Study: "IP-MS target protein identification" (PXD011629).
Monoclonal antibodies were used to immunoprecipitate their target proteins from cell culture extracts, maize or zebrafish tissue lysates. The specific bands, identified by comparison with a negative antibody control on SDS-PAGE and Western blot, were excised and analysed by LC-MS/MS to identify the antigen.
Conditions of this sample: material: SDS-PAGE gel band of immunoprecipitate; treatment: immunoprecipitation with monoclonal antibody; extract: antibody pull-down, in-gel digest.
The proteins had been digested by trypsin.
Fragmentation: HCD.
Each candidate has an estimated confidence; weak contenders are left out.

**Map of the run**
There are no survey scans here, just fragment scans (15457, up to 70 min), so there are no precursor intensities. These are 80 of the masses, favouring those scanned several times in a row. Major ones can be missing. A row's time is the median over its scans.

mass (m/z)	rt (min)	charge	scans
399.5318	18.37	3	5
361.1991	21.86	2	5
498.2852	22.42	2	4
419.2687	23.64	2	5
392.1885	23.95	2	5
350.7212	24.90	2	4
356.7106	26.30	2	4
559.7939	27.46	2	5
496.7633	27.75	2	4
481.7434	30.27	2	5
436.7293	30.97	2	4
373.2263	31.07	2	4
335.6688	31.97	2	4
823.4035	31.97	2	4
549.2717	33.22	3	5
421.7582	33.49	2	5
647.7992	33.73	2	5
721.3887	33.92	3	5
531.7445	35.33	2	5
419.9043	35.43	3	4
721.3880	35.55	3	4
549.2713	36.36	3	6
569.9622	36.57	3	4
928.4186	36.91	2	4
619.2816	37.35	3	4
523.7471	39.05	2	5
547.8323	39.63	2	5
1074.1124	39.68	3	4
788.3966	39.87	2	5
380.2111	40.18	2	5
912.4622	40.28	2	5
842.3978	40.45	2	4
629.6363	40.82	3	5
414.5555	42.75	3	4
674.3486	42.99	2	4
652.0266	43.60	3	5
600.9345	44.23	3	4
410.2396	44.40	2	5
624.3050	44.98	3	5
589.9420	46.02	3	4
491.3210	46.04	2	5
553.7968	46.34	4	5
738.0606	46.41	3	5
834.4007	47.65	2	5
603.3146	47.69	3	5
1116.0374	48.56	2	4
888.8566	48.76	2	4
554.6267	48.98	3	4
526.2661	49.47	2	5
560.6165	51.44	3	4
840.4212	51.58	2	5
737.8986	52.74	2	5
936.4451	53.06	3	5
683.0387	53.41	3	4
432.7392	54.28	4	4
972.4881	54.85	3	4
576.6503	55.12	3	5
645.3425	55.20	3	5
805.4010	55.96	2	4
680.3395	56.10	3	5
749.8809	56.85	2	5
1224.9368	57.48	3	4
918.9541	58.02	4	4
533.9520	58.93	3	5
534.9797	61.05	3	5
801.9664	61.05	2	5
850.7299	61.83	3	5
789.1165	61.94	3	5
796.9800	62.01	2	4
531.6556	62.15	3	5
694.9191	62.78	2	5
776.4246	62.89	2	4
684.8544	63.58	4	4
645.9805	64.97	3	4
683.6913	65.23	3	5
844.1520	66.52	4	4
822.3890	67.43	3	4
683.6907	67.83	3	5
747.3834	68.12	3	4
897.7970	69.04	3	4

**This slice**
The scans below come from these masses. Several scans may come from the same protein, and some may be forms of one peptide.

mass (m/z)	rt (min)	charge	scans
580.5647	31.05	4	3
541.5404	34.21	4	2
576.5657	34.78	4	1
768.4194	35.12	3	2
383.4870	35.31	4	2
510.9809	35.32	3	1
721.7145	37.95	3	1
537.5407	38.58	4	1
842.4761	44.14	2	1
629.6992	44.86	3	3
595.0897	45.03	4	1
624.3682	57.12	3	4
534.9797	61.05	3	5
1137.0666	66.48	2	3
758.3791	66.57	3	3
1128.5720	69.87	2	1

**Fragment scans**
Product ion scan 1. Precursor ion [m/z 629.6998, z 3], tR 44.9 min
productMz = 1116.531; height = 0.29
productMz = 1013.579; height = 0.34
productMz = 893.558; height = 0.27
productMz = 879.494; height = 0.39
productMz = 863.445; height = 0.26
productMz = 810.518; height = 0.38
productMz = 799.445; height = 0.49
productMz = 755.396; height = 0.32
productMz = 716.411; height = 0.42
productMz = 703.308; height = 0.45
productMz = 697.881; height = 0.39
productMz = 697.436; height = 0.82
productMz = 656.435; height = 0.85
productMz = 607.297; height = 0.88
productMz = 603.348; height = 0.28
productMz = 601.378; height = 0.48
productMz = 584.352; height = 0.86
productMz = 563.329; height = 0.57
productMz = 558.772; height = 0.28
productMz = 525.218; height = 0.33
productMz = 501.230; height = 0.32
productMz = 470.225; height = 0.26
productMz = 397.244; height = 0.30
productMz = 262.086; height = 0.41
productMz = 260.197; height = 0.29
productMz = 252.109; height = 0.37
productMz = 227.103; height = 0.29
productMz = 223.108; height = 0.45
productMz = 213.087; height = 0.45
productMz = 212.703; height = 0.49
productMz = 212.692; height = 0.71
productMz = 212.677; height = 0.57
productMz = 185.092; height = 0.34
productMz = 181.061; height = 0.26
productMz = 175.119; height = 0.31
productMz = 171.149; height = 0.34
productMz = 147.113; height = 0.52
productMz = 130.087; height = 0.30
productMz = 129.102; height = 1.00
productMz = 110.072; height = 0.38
Explained peaks: y1 (175.119); y5 (601.378); y6 (716.411); y7 (863.445); b5 (584.352); b6 (697.436); b7 (810.518); y7-CH4SO (799.445); y9-CH4SO (1013.579); b8-H2O (893.558)
First choice: RIVSQLLTLM[Oxidation]DGLKQR (prob. 90%)

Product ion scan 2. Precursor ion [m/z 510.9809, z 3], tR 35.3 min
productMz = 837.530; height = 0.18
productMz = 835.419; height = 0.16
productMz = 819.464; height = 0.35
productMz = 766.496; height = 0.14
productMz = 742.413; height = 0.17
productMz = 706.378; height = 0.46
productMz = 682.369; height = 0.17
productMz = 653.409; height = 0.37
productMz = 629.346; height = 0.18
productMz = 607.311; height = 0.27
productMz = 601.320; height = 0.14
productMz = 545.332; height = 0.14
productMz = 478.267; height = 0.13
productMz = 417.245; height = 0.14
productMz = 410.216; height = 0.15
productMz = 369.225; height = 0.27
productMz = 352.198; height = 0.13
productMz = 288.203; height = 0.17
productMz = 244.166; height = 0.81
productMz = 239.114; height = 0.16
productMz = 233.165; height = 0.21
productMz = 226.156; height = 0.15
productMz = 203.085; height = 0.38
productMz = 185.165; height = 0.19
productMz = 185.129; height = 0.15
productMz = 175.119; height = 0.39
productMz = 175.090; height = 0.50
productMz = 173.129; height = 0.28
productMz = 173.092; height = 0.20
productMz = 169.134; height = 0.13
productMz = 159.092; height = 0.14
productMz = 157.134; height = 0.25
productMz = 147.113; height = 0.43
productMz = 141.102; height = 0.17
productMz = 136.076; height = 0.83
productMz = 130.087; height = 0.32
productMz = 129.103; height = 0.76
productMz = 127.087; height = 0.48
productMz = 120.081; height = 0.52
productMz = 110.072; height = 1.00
Explained peaks: y1 (175.119); y3 (369.225); y6 (653.409); y7 (766.496); y8 (837.530); y3-NH3 (352.198); imm. H (110.072); imm. F (120.081)
First choice: HPALFKAIGVKPPR (prob. 90%)

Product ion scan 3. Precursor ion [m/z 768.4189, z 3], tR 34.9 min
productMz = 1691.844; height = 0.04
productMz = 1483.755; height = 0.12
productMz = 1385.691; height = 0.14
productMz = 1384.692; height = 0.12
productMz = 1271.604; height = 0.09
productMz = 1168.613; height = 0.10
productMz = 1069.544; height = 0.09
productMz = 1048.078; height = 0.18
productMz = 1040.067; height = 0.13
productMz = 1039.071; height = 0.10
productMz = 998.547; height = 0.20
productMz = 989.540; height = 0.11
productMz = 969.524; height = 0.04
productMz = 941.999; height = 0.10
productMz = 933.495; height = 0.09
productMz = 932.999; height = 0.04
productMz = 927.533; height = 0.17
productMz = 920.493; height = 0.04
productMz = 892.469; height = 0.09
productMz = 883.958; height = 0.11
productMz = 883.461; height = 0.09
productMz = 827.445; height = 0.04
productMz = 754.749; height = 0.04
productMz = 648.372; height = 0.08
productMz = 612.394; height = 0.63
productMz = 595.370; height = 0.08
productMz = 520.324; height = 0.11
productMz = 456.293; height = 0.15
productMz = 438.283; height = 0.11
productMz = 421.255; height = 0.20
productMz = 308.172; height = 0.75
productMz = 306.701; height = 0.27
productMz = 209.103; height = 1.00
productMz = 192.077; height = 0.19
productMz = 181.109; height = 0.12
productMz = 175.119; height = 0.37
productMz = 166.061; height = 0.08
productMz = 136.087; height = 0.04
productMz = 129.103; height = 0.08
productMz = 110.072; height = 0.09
Explained peaks: y1 (175.119); y5 (612.394); y5^2 (306.701); y8 (927.533); y16^2 (892.469); y17^2 (941.999); y18^2 (998.547); y19^2 (1048.078); b2 (209.103); b3 (308.172); b4 (421.255); b5 (520.324); b16 (1691.844); y5-NH3 (595.370); y16-H2O^2 (883.461); y16-NH3^2 (883.958); y17-H2O^2 (932.999); y17-NH3^2 (933.495); y18-H2O^2 (989.540); y19-H2O^2 (1039.071); a2 (181.109); internal PALR (438.283); imm. H (110.072)
First choice: AHVIVMAATNRPN[Deamidated]SIDPALRR (prob. 80%); else AHVIVMAATN[Deamidated]RPNSIDPALRR (prob. 10%)
Localization is not certain.

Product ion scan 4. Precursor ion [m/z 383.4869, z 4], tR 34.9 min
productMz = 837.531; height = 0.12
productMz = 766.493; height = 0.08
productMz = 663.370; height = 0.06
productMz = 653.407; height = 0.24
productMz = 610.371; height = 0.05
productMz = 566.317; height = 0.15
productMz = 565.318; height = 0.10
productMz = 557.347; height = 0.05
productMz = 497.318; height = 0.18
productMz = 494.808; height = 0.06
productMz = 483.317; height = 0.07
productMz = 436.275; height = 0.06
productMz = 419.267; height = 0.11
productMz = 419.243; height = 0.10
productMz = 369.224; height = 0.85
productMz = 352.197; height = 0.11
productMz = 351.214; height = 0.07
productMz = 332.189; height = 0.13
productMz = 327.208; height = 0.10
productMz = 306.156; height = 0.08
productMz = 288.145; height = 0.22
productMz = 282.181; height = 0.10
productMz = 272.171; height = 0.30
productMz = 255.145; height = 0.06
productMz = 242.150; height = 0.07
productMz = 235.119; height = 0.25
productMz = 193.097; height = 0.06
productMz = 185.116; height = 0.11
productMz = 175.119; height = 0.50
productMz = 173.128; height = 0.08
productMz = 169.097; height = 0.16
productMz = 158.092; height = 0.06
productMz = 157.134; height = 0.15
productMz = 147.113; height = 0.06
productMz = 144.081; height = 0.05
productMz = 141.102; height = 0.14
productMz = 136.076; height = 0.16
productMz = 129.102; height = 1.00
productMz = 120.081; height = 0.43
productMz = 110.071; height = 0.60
Same neutral mass as scan 2, in a different charge state and at about the same time. The peaks in common include scan 2's y1, y3, y6, y7 and y8.
Explained peaks: y1 (175.119); y2 (272.171); y3 (369.224); y3^2 (185.116); y4 (497.318); y6 (653.407); y6^2 (327.208); y7 (766.493); y8 (837.531); y8^2 (419.267); y9^2 (483.317); b2 (235.119); b3 (306.156); b4 (419.243); y1-NH3 (158.092); y2-NH3 (255.145); y3-H2O (351.214); y3-NH3 (352.197); b3-H2O (288.145); internal PA-CO (141.102); internal PA (169.097); internal AIG (242.150); internal PAL (282.181); internal PALFK (557.347); imm. H (110.071); imm. F (120.081)
First choice: HPALFKAIGVKPPR (prob. 99%)

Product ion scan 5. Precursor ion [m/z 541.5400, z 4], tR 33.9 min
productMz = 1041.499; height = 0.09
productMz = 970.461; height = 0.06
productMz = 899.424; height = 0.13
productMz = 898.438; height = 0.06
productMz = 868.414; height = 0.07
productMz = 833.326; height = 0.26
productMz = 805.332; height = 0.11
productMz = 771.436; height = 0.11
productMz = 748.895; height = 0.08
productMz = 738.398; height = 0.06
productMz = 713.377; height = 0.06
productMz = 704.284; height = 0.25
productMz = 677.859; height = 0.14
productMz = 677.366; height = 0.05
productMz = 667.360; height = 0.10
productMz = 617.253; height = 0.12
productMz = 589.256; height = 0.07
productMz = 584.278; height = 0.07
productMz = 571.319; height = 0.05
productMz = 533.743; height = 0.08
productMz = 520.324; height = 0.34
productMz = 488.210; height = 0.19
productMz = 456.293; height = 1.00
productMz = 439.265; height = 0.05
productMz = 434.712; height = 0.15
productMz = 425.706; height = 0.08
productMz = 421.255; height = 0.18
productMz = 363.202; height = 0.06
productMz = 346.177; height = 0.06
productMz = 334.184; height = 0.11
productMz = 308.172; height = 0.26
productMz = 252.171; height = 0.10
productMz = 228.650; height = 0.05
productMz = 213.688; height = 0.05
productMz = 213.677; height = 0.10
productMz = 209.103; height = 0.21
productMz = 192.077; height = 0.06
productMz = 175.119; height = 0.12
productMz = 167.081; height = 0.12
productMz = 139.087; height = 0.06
Explained peaks: y1 (175.119); y4 (456.293); y4^2 (228.650); y5 (571.319); y7 (771.436); y12^2 (677.859); y13^2 (713.377); y14^2 (748.895); b2 (209.103); b3 (308.172); b4 (421.255); b5 (520.324); b6 (667.360); b6^2 (334.184); b7 (738.398); y4-NH3 (439.265)
First choice: AHVIVM[Oxidation]AATNRPN[Deamidated]SIDPALR (prob. 50%); else AHVIVM[Oxidation]AATN[Deamidated]RPNSIDPALR (prob. 45%)
Localization is not certain.

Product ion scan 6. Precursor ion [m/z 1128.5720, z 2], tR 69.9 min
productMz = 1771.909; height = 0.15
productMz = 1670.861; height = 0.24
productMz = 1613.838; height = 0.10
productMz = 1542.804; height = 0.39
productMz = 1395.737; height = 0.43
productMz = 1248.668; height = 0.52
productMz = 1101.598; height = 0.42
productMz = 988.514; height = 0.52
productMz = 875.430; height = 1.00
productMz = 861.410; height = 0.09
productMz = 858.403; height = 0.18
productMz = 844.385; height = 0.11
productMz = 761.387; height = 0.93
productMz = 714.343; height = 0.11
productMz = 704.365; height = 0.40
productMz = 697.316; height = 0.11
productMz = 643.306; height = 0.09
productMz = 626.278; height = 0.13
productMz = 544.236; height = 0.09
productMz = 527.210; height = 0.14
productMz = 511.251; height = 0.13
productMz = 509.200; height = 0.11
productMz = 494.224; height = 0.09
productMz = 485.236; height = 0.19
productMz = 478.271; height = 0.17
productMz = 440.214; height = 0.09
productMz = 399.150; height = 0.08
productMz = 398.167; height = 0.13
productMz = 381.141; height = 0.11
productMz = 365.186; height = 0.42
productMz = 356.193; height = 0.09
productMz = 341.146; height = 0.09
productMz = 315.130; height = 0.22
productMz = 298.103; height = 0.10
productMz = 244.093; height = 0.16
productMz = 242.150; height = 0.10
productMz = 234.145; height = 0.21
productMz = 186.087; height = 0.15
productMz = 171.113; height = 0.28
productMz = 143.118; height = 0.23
Explained peaks: y2 (234.145); y3 (365.186); y4 (478.271); y6 (704.365); y7 (761.387); y8 (875.430); y9 (988.514); y10 (1101.598); y11 (1248.668); y12 (1395.737); y13 (1542.804); y14 (1613.838); y15 (1670.861); y16 (1771.909); b2 (171.113); b3 (242.150); b4 (356.193); b5 (485.236); b7 (643.306); b8 (714.343); b9 (861.410); y8-NH3 (858.403); b7-NH3 (626.278); b8-NH3 (697.316); b9-NH3 (844.385); a2 (143.118); internal AN (186.087); internal NE (244.093); internal ANE (315.130); internal NGPE (398.167)
First choice: AVANETGAFFFLINGPEIMSK (prob. 99%)

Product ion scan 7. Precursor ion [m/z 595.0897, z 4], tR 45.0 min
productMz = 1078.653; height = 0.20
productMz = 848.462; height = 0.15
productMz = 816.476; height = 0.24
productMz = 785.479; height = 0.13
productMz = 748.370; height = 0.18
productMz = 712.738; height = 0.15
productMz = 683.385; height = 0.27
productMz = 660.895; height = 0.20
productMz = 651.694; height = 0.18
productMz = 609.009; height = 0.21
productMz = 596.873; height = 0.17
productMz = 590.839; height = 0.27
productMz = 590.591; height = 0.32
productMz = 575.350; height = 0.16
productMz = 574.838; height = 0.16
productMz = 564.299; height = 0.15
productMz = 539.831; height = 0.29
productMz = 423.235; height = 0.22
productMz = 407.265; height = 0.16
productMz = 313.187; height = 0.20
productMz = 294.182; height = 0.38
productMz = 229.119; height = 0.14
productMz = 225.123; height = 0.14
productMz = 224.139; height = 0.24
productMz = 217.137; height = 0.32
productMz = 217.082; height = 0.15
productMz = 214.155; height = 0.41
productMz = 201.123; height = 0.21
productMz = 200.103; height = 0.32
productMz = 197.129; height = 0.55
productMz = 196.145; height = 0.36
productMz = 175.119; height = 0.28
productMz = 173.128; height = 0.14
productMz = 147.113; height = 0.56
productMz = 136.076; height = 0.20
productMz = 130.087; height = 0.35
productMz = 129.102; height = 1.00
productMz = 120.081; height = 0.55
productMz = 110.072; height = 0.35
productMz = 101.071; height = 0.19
Explained peaks: y1 (147.113); y2 (294.182); y3 (407.265); y5 (575.350); y9 (1078.653); y9^2 (539.831); y11^2 (660.895); y14^2 (848.462); y18^3 (712.738); b3 (313.187); y1-H2O (129.102); y1-NH3 (130.087); b2-H2O (224.139); b2-NH3 (225.123); b4-H2O (423.235); a1 (101.071); a2 (214.155); precursor-H2O^4 (590.591); precursor-NH3^4 (590.839); internal AQ (200.103); internal VE-CO (201.123); internal VE (229.119); imm. H (110.072); imm. F (120.081)
First choice: QLAQIKEM[Oxidation]VELPLRHPALFK (prob. 90%)

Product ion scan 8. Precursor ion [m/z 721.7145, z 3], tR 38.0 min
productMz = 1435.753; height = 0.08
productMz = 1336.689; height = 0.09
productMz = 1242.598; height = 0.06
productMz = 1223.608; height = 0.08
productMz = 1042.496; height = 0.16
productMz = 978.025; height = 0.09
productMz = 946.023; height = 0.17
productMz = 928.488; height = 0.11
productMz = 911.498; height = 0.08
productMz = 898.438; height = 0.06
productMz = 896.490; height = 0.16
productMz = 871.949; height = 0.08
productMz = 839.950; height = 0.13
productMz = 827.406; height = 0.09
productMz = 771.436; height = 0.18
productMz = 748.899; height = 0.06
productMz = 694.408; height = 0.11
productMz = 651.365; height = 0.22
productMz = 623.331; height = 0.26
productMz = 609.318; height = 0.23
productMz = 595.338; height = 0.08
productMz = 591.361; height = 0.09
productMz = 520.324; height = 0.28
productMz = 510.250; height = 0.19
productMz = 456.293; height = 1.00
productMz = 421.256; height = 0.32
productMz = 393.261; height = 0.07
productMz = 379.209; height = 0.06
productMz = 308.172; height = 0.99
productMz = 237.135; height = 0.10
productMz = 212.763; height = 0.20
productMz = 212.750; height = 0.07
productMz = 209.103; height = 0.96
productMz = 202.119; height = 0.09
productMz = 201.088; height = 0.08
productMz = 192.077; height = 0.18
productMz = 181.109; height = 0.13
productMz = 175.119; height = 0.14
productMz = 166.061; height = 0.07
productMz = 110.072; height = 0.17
Explained peaks: y1 (175.119); y4 (456.293); y7 (771.436); y14^2 (748.899); y16^2 (871.949); y17^2 (928.488); y18^2 (978.025); b2 (209.103); b3 (308.172); b4 (421.256); b5 (520.324); y12-H2O (1336.689); y16-CH4SO^2 (839.950); y17-CH4SO^2 (896.490); y18-CH4SO^2 (946.023); a2 (181.109); a4 (393.261); internal HV (237.135); imm. H (110.072)
First choice: AHVIVM[Oxidation]AATNRPN[Deamidated]SIDPALR (prob. 50%); else AHVIVM[Oxidation]AATN[Deamidated]RPNSIDPALR (prob. 35%)
Localization is not certain.

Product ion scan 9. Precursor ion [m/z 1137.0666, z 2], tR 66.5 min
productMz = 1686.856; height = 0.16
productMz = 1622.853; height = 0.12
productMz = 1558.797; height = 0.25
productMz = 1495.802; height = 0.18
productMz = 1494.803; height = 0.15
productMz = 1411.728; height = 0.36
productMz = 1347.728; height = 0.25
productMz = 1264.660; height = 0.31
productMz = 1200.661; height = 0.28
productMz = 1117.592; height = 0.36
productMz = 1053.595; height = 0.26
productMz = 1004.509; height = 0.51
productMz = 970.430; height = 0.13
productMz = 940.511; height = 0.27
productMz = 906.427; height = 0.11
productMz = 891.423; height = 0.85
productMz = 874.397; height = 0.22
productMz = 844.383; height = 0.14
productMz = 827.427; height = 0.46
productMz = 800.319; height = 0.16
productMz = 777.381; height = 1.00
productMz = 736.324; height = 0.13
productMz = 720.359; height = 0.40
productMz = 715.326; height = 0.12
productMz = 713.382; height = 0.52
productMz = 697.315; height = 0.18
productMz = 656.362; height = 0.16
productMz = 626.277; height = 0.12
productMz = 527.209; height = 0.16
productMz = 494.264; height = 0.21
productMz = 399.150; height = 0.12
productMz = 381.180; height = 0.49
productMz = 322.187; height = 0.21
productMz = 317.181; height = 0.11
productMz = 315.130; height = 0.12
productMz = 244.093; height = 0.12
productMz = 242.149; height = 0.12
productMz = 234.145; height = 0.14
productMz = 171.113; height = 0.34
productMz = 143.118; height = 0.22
Relative to scan 6, this peptide measures about 16.99 Da heavier. The peaks in common include scan 6's b2, b3 and y2.
Explained peaks: y2 (234.145); y3 (381.180); y4 (494.264); y6 (720.359); y7 (777.381); y8 (891.423); y9 (1004.509); y10 (1117.592); y11 (1264.660); y12 (1411.728); y13 (1558.797); y15 (1686.856); b2 (171.113); b3 (242.149); b8 (715.326); y3-CH4SO (317.181); y6-CH4SO (656.362); y7-CH4SO (713.382); y8-CH4SO (827.427); y8-NH3 (874.397); y9-CH4SO (940.511); y10-CH4SO (1053.595); y11-CH4SO (1200.661); y12-CH4SO (1347.728); y13-CH4SO (1494.803); y15-CH4SO (1622.853); b7-H2O (626.277); b8-H2O (697.315); b9-H2O (844.383); a2 (143.118); y13-CH4SO+i (1495.802)
First choice: AVAN[Deamidated]ETGAFFFLINGPEIM[Oxidation]SK (prob. 95%)

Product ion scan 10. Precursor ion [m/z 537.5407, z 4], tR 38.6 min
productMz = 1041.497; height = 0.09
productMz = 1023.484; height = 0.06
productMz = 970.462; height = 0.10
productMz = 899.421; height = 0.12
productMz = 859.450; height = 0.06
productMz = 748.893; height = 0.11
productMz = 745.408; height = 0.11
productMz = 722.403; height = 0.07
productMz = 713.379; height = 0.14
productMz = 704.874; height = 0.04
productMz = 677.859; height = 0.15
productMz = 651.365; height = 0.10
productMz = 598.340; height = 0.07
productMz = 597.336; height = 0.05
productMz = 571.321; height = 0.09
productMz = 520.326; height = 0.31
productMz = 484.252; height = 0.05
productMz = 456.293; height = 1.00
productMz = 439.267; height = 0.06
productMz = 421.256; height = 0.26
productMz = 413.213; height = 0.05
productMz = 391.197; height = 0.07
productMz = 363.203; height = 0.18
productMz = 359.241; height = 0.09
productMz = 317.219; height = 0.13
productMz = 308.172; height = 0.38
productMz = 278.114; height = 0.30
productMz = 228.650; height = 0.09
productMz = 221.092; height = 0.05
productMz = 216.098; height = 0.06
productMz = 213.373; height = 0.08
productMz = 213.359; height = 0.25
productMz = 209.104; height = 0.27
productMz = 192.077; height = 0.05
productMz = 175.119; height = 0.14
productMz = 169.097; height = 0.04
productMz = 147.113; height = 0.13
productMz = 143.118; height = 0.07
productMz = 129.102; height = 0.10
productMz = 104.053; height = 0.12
Explained peaks: y1 (175.119); y3 (359.241); y4 (456.293); y4^2 (228.650); y5 (571.321); y12^2 (677.859); y13^2 (713.379); y14^2 (748.893); b2 (209.104); b3 (308.172); b4 (421.256); b5 (520.326); b6 (651.365); b7 (722.403); y4-NH3 (439.267); internal PA (169.097); internal TN (216.098); imm. M (104.053)
First choice: AHVIVMAATNRPN[Deamidated]SIDPALR (prob. 50%); else AHVIVMAATN[Deamidated]RPNSIDPALR (prob. 45%)
Localization is not certain.

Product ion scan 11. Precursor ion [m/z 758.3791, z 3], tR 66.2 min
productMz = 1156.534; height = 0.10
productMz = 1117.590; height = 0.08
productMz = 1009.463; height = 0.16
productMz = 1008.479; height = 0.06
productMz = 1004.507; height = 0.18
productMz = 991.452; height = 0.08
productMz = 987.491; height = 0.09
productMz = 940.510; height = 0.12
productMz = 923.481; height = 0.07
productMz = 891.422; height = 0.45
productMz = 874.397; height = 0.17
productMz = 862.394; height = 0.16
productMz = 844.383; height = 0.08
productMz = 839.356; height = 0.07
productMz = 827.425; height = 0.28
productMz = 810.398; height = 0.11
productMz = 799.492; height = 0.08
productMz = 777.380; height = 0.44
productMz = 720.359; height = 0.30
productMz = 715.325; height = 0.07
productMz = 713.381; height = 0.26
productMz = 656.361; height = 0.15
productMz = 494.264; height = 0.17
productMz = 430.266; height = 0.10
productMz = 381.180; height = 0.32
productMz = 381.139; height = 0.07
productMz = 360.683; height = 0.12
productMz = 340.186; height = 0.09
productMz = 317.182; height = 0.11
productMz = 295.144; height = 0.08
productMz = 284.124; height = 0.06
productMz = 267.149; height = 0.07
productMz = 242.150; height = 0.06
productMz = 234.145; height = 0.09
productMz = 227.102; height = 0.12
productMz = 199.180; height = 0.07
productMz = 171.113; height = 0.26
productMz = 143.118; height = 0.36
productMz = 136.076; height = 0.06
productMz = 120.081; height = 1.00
The same neutral mass as scan 9, in a different charge state and at about the same time. Recurring here: scan 9's y2, y3, y4, y6, y7, y8, y9 and y10.
Explained peaks: y2 (234.145); y3 (381.180); y4 (494.264); y6 (720.359); y6^2 (360.683); y7 (777.380); y8 (891.422); y9 (1004.507); y10 (1117.590); b2 (171.113); b3 (242.150); b8 (715.325); b9 (862.394); b10 (1009.463); b11 (1156.534); y3-CH4SO (317.182); y4-CH4SO (430.266); y6-CH4SO (656.361); y7-CH4SO (713.381); y8-CH4SO (827.425); y8-NH3 (874.397); y9-CH4SO (940.510); b9-H2O (844.383); b10-H2O (991.452); a2 (143.118); internal PE (227.102); internal FF-CO (267.149); internal GPE (284.124); internal FF (295.144); internal PEI (340.186); imm. F (120.081)
First choice: AVAN[Deamidated]ETGAFFFLINGPEIM[Oxidation]SK (prob. 90%)

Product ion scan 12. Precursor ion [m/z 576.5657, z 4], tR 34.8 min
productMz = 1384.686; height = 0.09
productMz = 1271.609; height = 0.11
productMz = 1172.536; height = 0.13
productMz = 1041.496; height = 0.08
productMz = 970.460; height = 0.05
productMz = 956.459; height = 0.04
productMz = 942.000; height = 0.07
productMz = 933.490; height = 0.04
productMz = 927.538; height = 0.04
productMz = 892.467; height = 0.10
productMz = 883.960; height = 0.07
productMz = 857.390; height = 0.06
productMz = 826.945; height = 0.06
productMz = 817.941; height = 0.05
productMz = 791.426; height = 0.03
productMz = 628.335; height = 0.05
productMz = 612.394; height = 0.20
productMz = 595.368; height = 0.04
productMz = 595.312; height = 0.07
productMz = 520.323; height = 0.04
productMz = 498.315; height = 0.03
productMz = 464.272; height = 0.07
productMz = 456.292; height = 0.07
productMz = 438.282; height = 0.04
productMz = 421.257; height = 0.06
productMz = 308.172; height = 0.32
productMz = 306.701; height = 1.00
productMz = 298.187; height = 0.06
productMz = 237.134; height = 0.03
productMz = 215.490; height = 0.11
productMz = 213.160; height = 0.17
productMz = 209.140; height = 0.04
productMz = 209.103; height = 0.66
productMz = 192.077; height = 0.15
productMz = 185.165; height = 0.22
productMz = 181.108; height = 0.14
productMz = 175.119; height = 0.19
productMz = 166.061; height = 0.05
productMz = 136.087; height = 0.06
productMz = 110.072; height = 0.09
Explained peaks: y1 (175.119); y5 (612.394); y5^2 (306.701); y8 (927.538); y8^2 (464.272); y14^2 (791.426); y15^2 (826.945); y16^2 (892.467); y16^3 (595.312); y17^2 (942.000); y17^3 (628.335); b2 (209.103); b3 (308.172); b4 (421.257); b5 (520.323); y4-NH3 (498.315); y5-NH3 (595.368); y5-NH3^2 (298.187); y15-H2O^2 (817.941); y16-NH3^2 (883.960); y17-NH3^2 (933.490); a2 (181.108); internal VI-CO (185.165); internal HV-CO (209.140); internal VI (213.160); internal HV (237.134); internal PALR (438.282); imm. H (110.072)
First choice: AHVIVMAATNRPN[Deamidated]SIDPALRR (prob. 70%); else AHVIVMAATN[Deamidated]RPNSIDPALRR (prob. 20%)
Localization is not certain.

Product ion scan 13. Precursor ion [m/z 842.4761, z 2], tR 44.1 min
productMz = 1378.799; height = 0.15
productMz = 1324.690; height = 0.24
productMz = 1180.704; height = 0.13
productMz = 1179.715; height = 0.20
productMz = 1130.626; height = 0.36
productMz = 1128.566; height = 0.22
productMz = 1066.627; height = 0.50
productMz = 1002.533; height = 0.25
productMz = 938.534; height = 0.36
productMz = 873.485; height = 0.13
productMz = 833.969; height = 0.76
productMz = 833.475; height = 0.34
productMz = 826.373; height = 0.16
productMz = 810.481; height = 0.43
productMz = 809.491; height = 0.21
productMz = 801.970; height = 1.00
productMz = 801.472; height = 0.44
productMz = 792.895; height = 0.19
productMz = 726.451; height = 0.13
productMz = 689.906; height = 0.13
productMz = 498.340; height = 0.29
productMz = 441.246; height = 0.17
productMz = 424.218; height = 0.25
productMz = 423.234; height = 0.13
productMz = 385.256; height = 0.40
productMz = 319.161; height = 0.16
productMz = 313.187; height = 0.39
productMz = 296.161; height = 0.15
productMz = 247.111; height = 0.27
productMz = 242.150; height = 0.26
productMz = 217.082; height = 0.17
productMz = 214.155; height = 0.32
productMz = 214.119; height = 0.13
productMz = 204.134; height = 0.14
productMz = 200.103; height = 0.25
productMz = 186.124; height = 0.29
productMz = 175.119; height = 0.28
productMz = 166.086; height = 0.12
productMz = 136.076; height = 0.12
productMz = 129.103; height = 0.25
Explained peaks: y1 (175.119); y3 (385.256); y4 (498.340); y6 (726.451); y7 (873.485); y8 (1002.533); y9 (1130.626); b2 (242.150); b3 (313.187); b4 (441.246); y7-CH4SO (809.491); y8-CH4SO (938.534); y9-CH4SO (1066.627); y10-CH4SO (1179.715); y12-CH4SO (1378.799); b3-NH3 (296.161); b4-H2O (423.234); b4-NH3 (424.218); a2 (214.155); precursor-CH4SO^2 (810.481); precursor-H2O^2 (833.475); precursor-NH3^2 (833.969); internal AQ (200.103); internal M[Oxidation]V (247.111)
First choice: QLAQIKEM[Oxidation]VELPLR (prob. 99%)

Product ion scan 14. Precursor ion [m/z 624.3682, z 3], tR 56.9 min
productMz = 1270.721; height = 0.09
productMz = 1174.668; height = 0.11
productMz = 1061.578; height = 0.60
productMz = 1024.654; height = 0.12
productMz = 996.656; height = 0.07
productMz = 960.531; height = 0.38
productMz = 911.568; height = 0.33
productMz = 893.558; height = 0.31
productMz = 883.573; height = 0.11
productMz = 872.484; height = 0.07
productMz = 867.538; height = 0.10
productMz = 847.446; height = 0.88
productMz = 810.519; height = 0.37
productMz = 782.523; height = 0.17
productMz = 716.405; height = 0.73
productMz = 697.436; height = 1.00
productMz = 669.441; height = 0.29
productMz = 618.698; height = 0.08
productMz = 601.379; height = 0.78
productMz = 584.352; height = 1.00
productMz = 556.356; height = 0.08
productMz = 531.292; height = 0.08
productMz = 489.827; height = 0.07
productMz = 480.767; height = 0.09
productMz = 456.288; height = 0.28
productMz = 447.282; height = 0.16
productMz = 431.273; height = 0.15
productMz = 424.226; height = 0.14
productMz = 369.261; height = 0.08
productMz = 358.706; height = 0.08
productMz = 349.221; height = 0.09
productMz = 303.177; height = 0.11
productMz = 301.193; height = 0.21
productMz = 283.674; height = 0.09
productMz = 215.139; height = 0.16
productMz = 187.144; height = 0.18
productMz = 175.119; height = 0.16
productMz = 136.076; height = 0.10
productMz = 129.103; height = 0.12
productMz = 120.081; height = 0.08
Relative to scan 1, the neutral mass is about 15.99 Da lighter. The peaks in common include scan 1's b5, b6, b7, y1, y5 and y6. Shifted by that mass: scan 1's y7 to 847.446.
Explained peaks: y1 (175.119); y2 (303.177); y3 (431.273); y5 (601.379); y5^2 (301.193); y6 (716.405); y6^2 (358.706); y7 (847.446); y7^2 (424.226); y8 (960.531); y8^2 (480.767); y9 (1061.578); y9^2 (531.292); y10 (1174.668); b3 (369.261); b5 (584.352); b6 (697.436); b6^2 (349.221); b7 (810.519); b8 (911.568); b9 (1024.654); b11 (1270.721); b5-H2O^2 (283.674); b8-H2O (893.558); b8-H2O^2 (447.282); a5 (556.356); a6 (669.441); a7 (782.523); a8 (883.573); a9 (996.656); precursor-NH3^3 (618.698); internal LT-CO (187.144); internal LT (215.139)
First choice: RIVSQLLTLMDGLKQR (prob. 99%)

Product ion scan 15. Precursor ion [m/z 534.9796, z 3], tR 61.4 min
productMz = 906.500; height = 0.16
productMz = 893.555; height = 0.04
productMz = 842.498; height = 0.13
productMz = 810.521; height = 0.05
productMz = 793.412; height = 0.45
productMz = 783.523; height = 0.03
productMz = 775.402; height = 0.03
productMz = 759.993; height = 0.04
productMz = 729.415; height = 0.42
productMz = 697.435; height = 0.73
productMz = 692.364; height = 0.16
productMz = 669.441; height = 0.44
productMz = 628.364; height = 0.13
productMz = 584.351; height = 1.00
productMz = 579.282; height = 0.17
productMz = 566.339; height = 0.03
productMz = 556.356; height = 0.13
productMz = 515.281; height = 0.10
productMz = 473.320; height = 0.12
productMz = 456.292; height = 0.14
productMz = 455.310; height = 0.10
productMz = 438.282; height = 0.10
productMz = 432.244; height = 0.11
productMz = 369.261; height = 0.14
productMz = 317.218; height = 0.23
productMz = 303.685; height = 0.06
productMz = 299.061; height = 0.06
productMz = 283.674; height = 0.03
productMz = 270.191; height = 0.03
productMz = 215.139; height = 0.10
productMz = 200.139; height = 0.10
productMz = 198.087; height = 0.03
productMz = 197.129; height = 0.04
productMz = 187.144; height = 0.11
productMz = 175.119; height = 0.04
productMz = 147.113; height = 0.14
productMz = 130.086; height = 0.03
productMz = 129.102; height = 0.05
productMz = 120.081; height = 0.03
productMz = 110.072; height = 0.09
Compared with scan 1, this peptide measures about 284.16 Da lighter. Recurring here: scan 1's b5, b6 and b7. Shifted by that mass: that scan's y5 to 317.218 (y3 here), y6 to 432.244 (y4 here), y7 to 579.282 (y5 here).
Explained peaks: y1 (147.113); y3 (317.218); y4 (432.244); y5 (579.282); y6 (692.364); y7 (793.412); y8 (906.500); b2 (270.191); b3 (369.261); b4 (456.292); b5 (584.351); b6 (697.435); b7 (810.521); y1-H2O (129.102); y1-NH3 (130.086); y5-CH4SO (515.281); y6-CH4SO (628.364); y7-CH4SO (729.415); y7-H2O (775.402); y8-CH4SO (842.498); b4-H2O (438.282); b5-H2O (566.339); b5-H2O^2 (283.674); b8-H2O (893.555); a5 (556.356); a6 (669.441); internal LT-CO (187.144); internal LT-H2O (197.129); internal LT (215.139)
First choice: RIVSQLLTLM[Oxidation]DGLK (prob. 99%)

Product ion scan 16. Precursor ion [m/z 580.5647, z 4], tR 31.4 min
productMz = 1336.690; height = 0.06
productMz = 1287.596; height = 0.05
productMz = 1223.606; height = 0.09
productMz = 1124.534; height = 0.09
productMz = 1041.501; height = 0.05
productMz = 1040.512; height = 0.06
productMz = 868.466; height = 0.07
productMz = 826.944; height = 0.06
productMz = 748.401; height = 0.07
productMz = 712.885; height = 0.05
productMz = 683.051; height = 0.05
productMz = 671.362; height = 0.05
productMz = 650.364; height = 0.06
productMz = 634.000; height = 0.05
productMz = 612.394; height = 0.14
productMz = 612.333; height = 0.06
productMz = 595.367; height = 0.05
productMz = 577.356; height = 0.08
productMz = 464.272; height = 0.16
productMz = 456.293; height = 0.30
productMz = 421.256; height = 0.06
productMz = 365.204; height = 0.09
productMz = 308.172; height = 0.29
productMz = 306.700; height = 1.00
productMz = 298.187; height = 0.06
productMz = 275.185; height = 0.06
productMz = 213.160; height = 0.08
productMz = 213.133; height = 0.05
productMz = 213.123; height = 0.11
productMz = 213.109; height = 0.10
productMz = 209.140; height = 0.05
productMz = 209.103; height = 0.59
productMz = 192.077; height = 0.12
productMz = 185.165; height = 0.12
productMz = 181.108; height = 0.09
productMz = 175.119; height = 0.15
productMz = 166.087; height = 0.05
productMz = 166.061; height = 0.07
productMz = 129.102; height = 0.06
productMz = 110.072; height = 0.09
Explained peaks: y1 (175.119); y5 (612.394); y5^2 (306.700); y8^2 (464.272); y15^2 (826.944); y18^3 (671.362); b2 (209.103); b3 (308.172); b4 (421.256); y5-NH3 (595.367); y5-NH3^2 (298.187); a2 (181.108); internal VI-CO (185.165); internal VI (213.160); imm. H (110.072)
First choice: AHVIVM[Oxidation]AATNRPN[Deamidated]SIDPALRR (prob. 65%); else AHVIVM[Oxidation]AATN[Deamidated]RPNSIDPALRR (prob. 20%)
Localization is not certain.

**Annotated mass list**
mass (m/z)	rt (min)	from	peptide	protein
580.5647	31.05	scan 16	AHVIVM[Oxidation]AATNRPN[Deamidated]SIDPALRR (site uncertain)	VCP
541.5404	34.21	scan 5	AHVIVM[Oxidation]AATNRPN[Deamidated]SIDPALR (site uncertain)	VCP
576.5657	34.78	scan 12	AHVIVMAATNRPN[Deamidated]SIDPALRR (site uncertain)	VCP
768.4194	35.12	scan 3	AHVIVMAATNRPN[Deamidated]SIDPALRR (site uncertain)	VCP
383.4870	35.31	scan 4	HPALFKAIGVKPPR	VCP
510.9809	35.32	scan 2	HPALFKAIGVKPPR	VCP
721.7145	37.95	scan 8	AHVIVM[Oxidation]AATNRPN[Deamidated]SIDPALR (site uncertain)	VCP
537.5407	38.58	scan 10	AHVIVMAATNRPN[Deamidated]SIDPALR (site uncertain)	VCP
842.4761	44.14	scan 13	QLAQIKEM[Oxidation]VELPLR	VCP
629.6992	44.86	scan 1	RIVSQLLTLM[Oxidation]DGLKQR	VCP
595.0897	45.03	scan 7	QLAQIKEM[Oxidation]VELPLRHPALFK	VCP
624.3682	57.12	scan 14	RIVSQLLTLMDGLKQR	VCP
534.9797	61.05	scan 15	RIVSQLLTLM[Oxidation]DGLK	VCP
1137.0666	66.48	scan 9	AVAN[Deamidated]ETGAFFFLINGPEIM[Oxidation]SK	VCP
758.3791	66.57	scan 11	AVAN[Deamidated]ETGAFFFLINGPEIM[Oxidation]SK	VCP
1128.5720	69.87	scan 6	AVANETGAFFFLINGPEIMSK	VCP

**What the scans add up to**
- Scans 1, 2, 3, 4, 5, 6, 7, 8, 9, 10, 11, 12, 13, 14, 15 and 16: 8 peptides of Transitional endoplasmic reticulum ATPase (VCP, P55072, Homo sapiens). These scans cover residues 212-239, 257-277 and 323-359 of its 806 residues.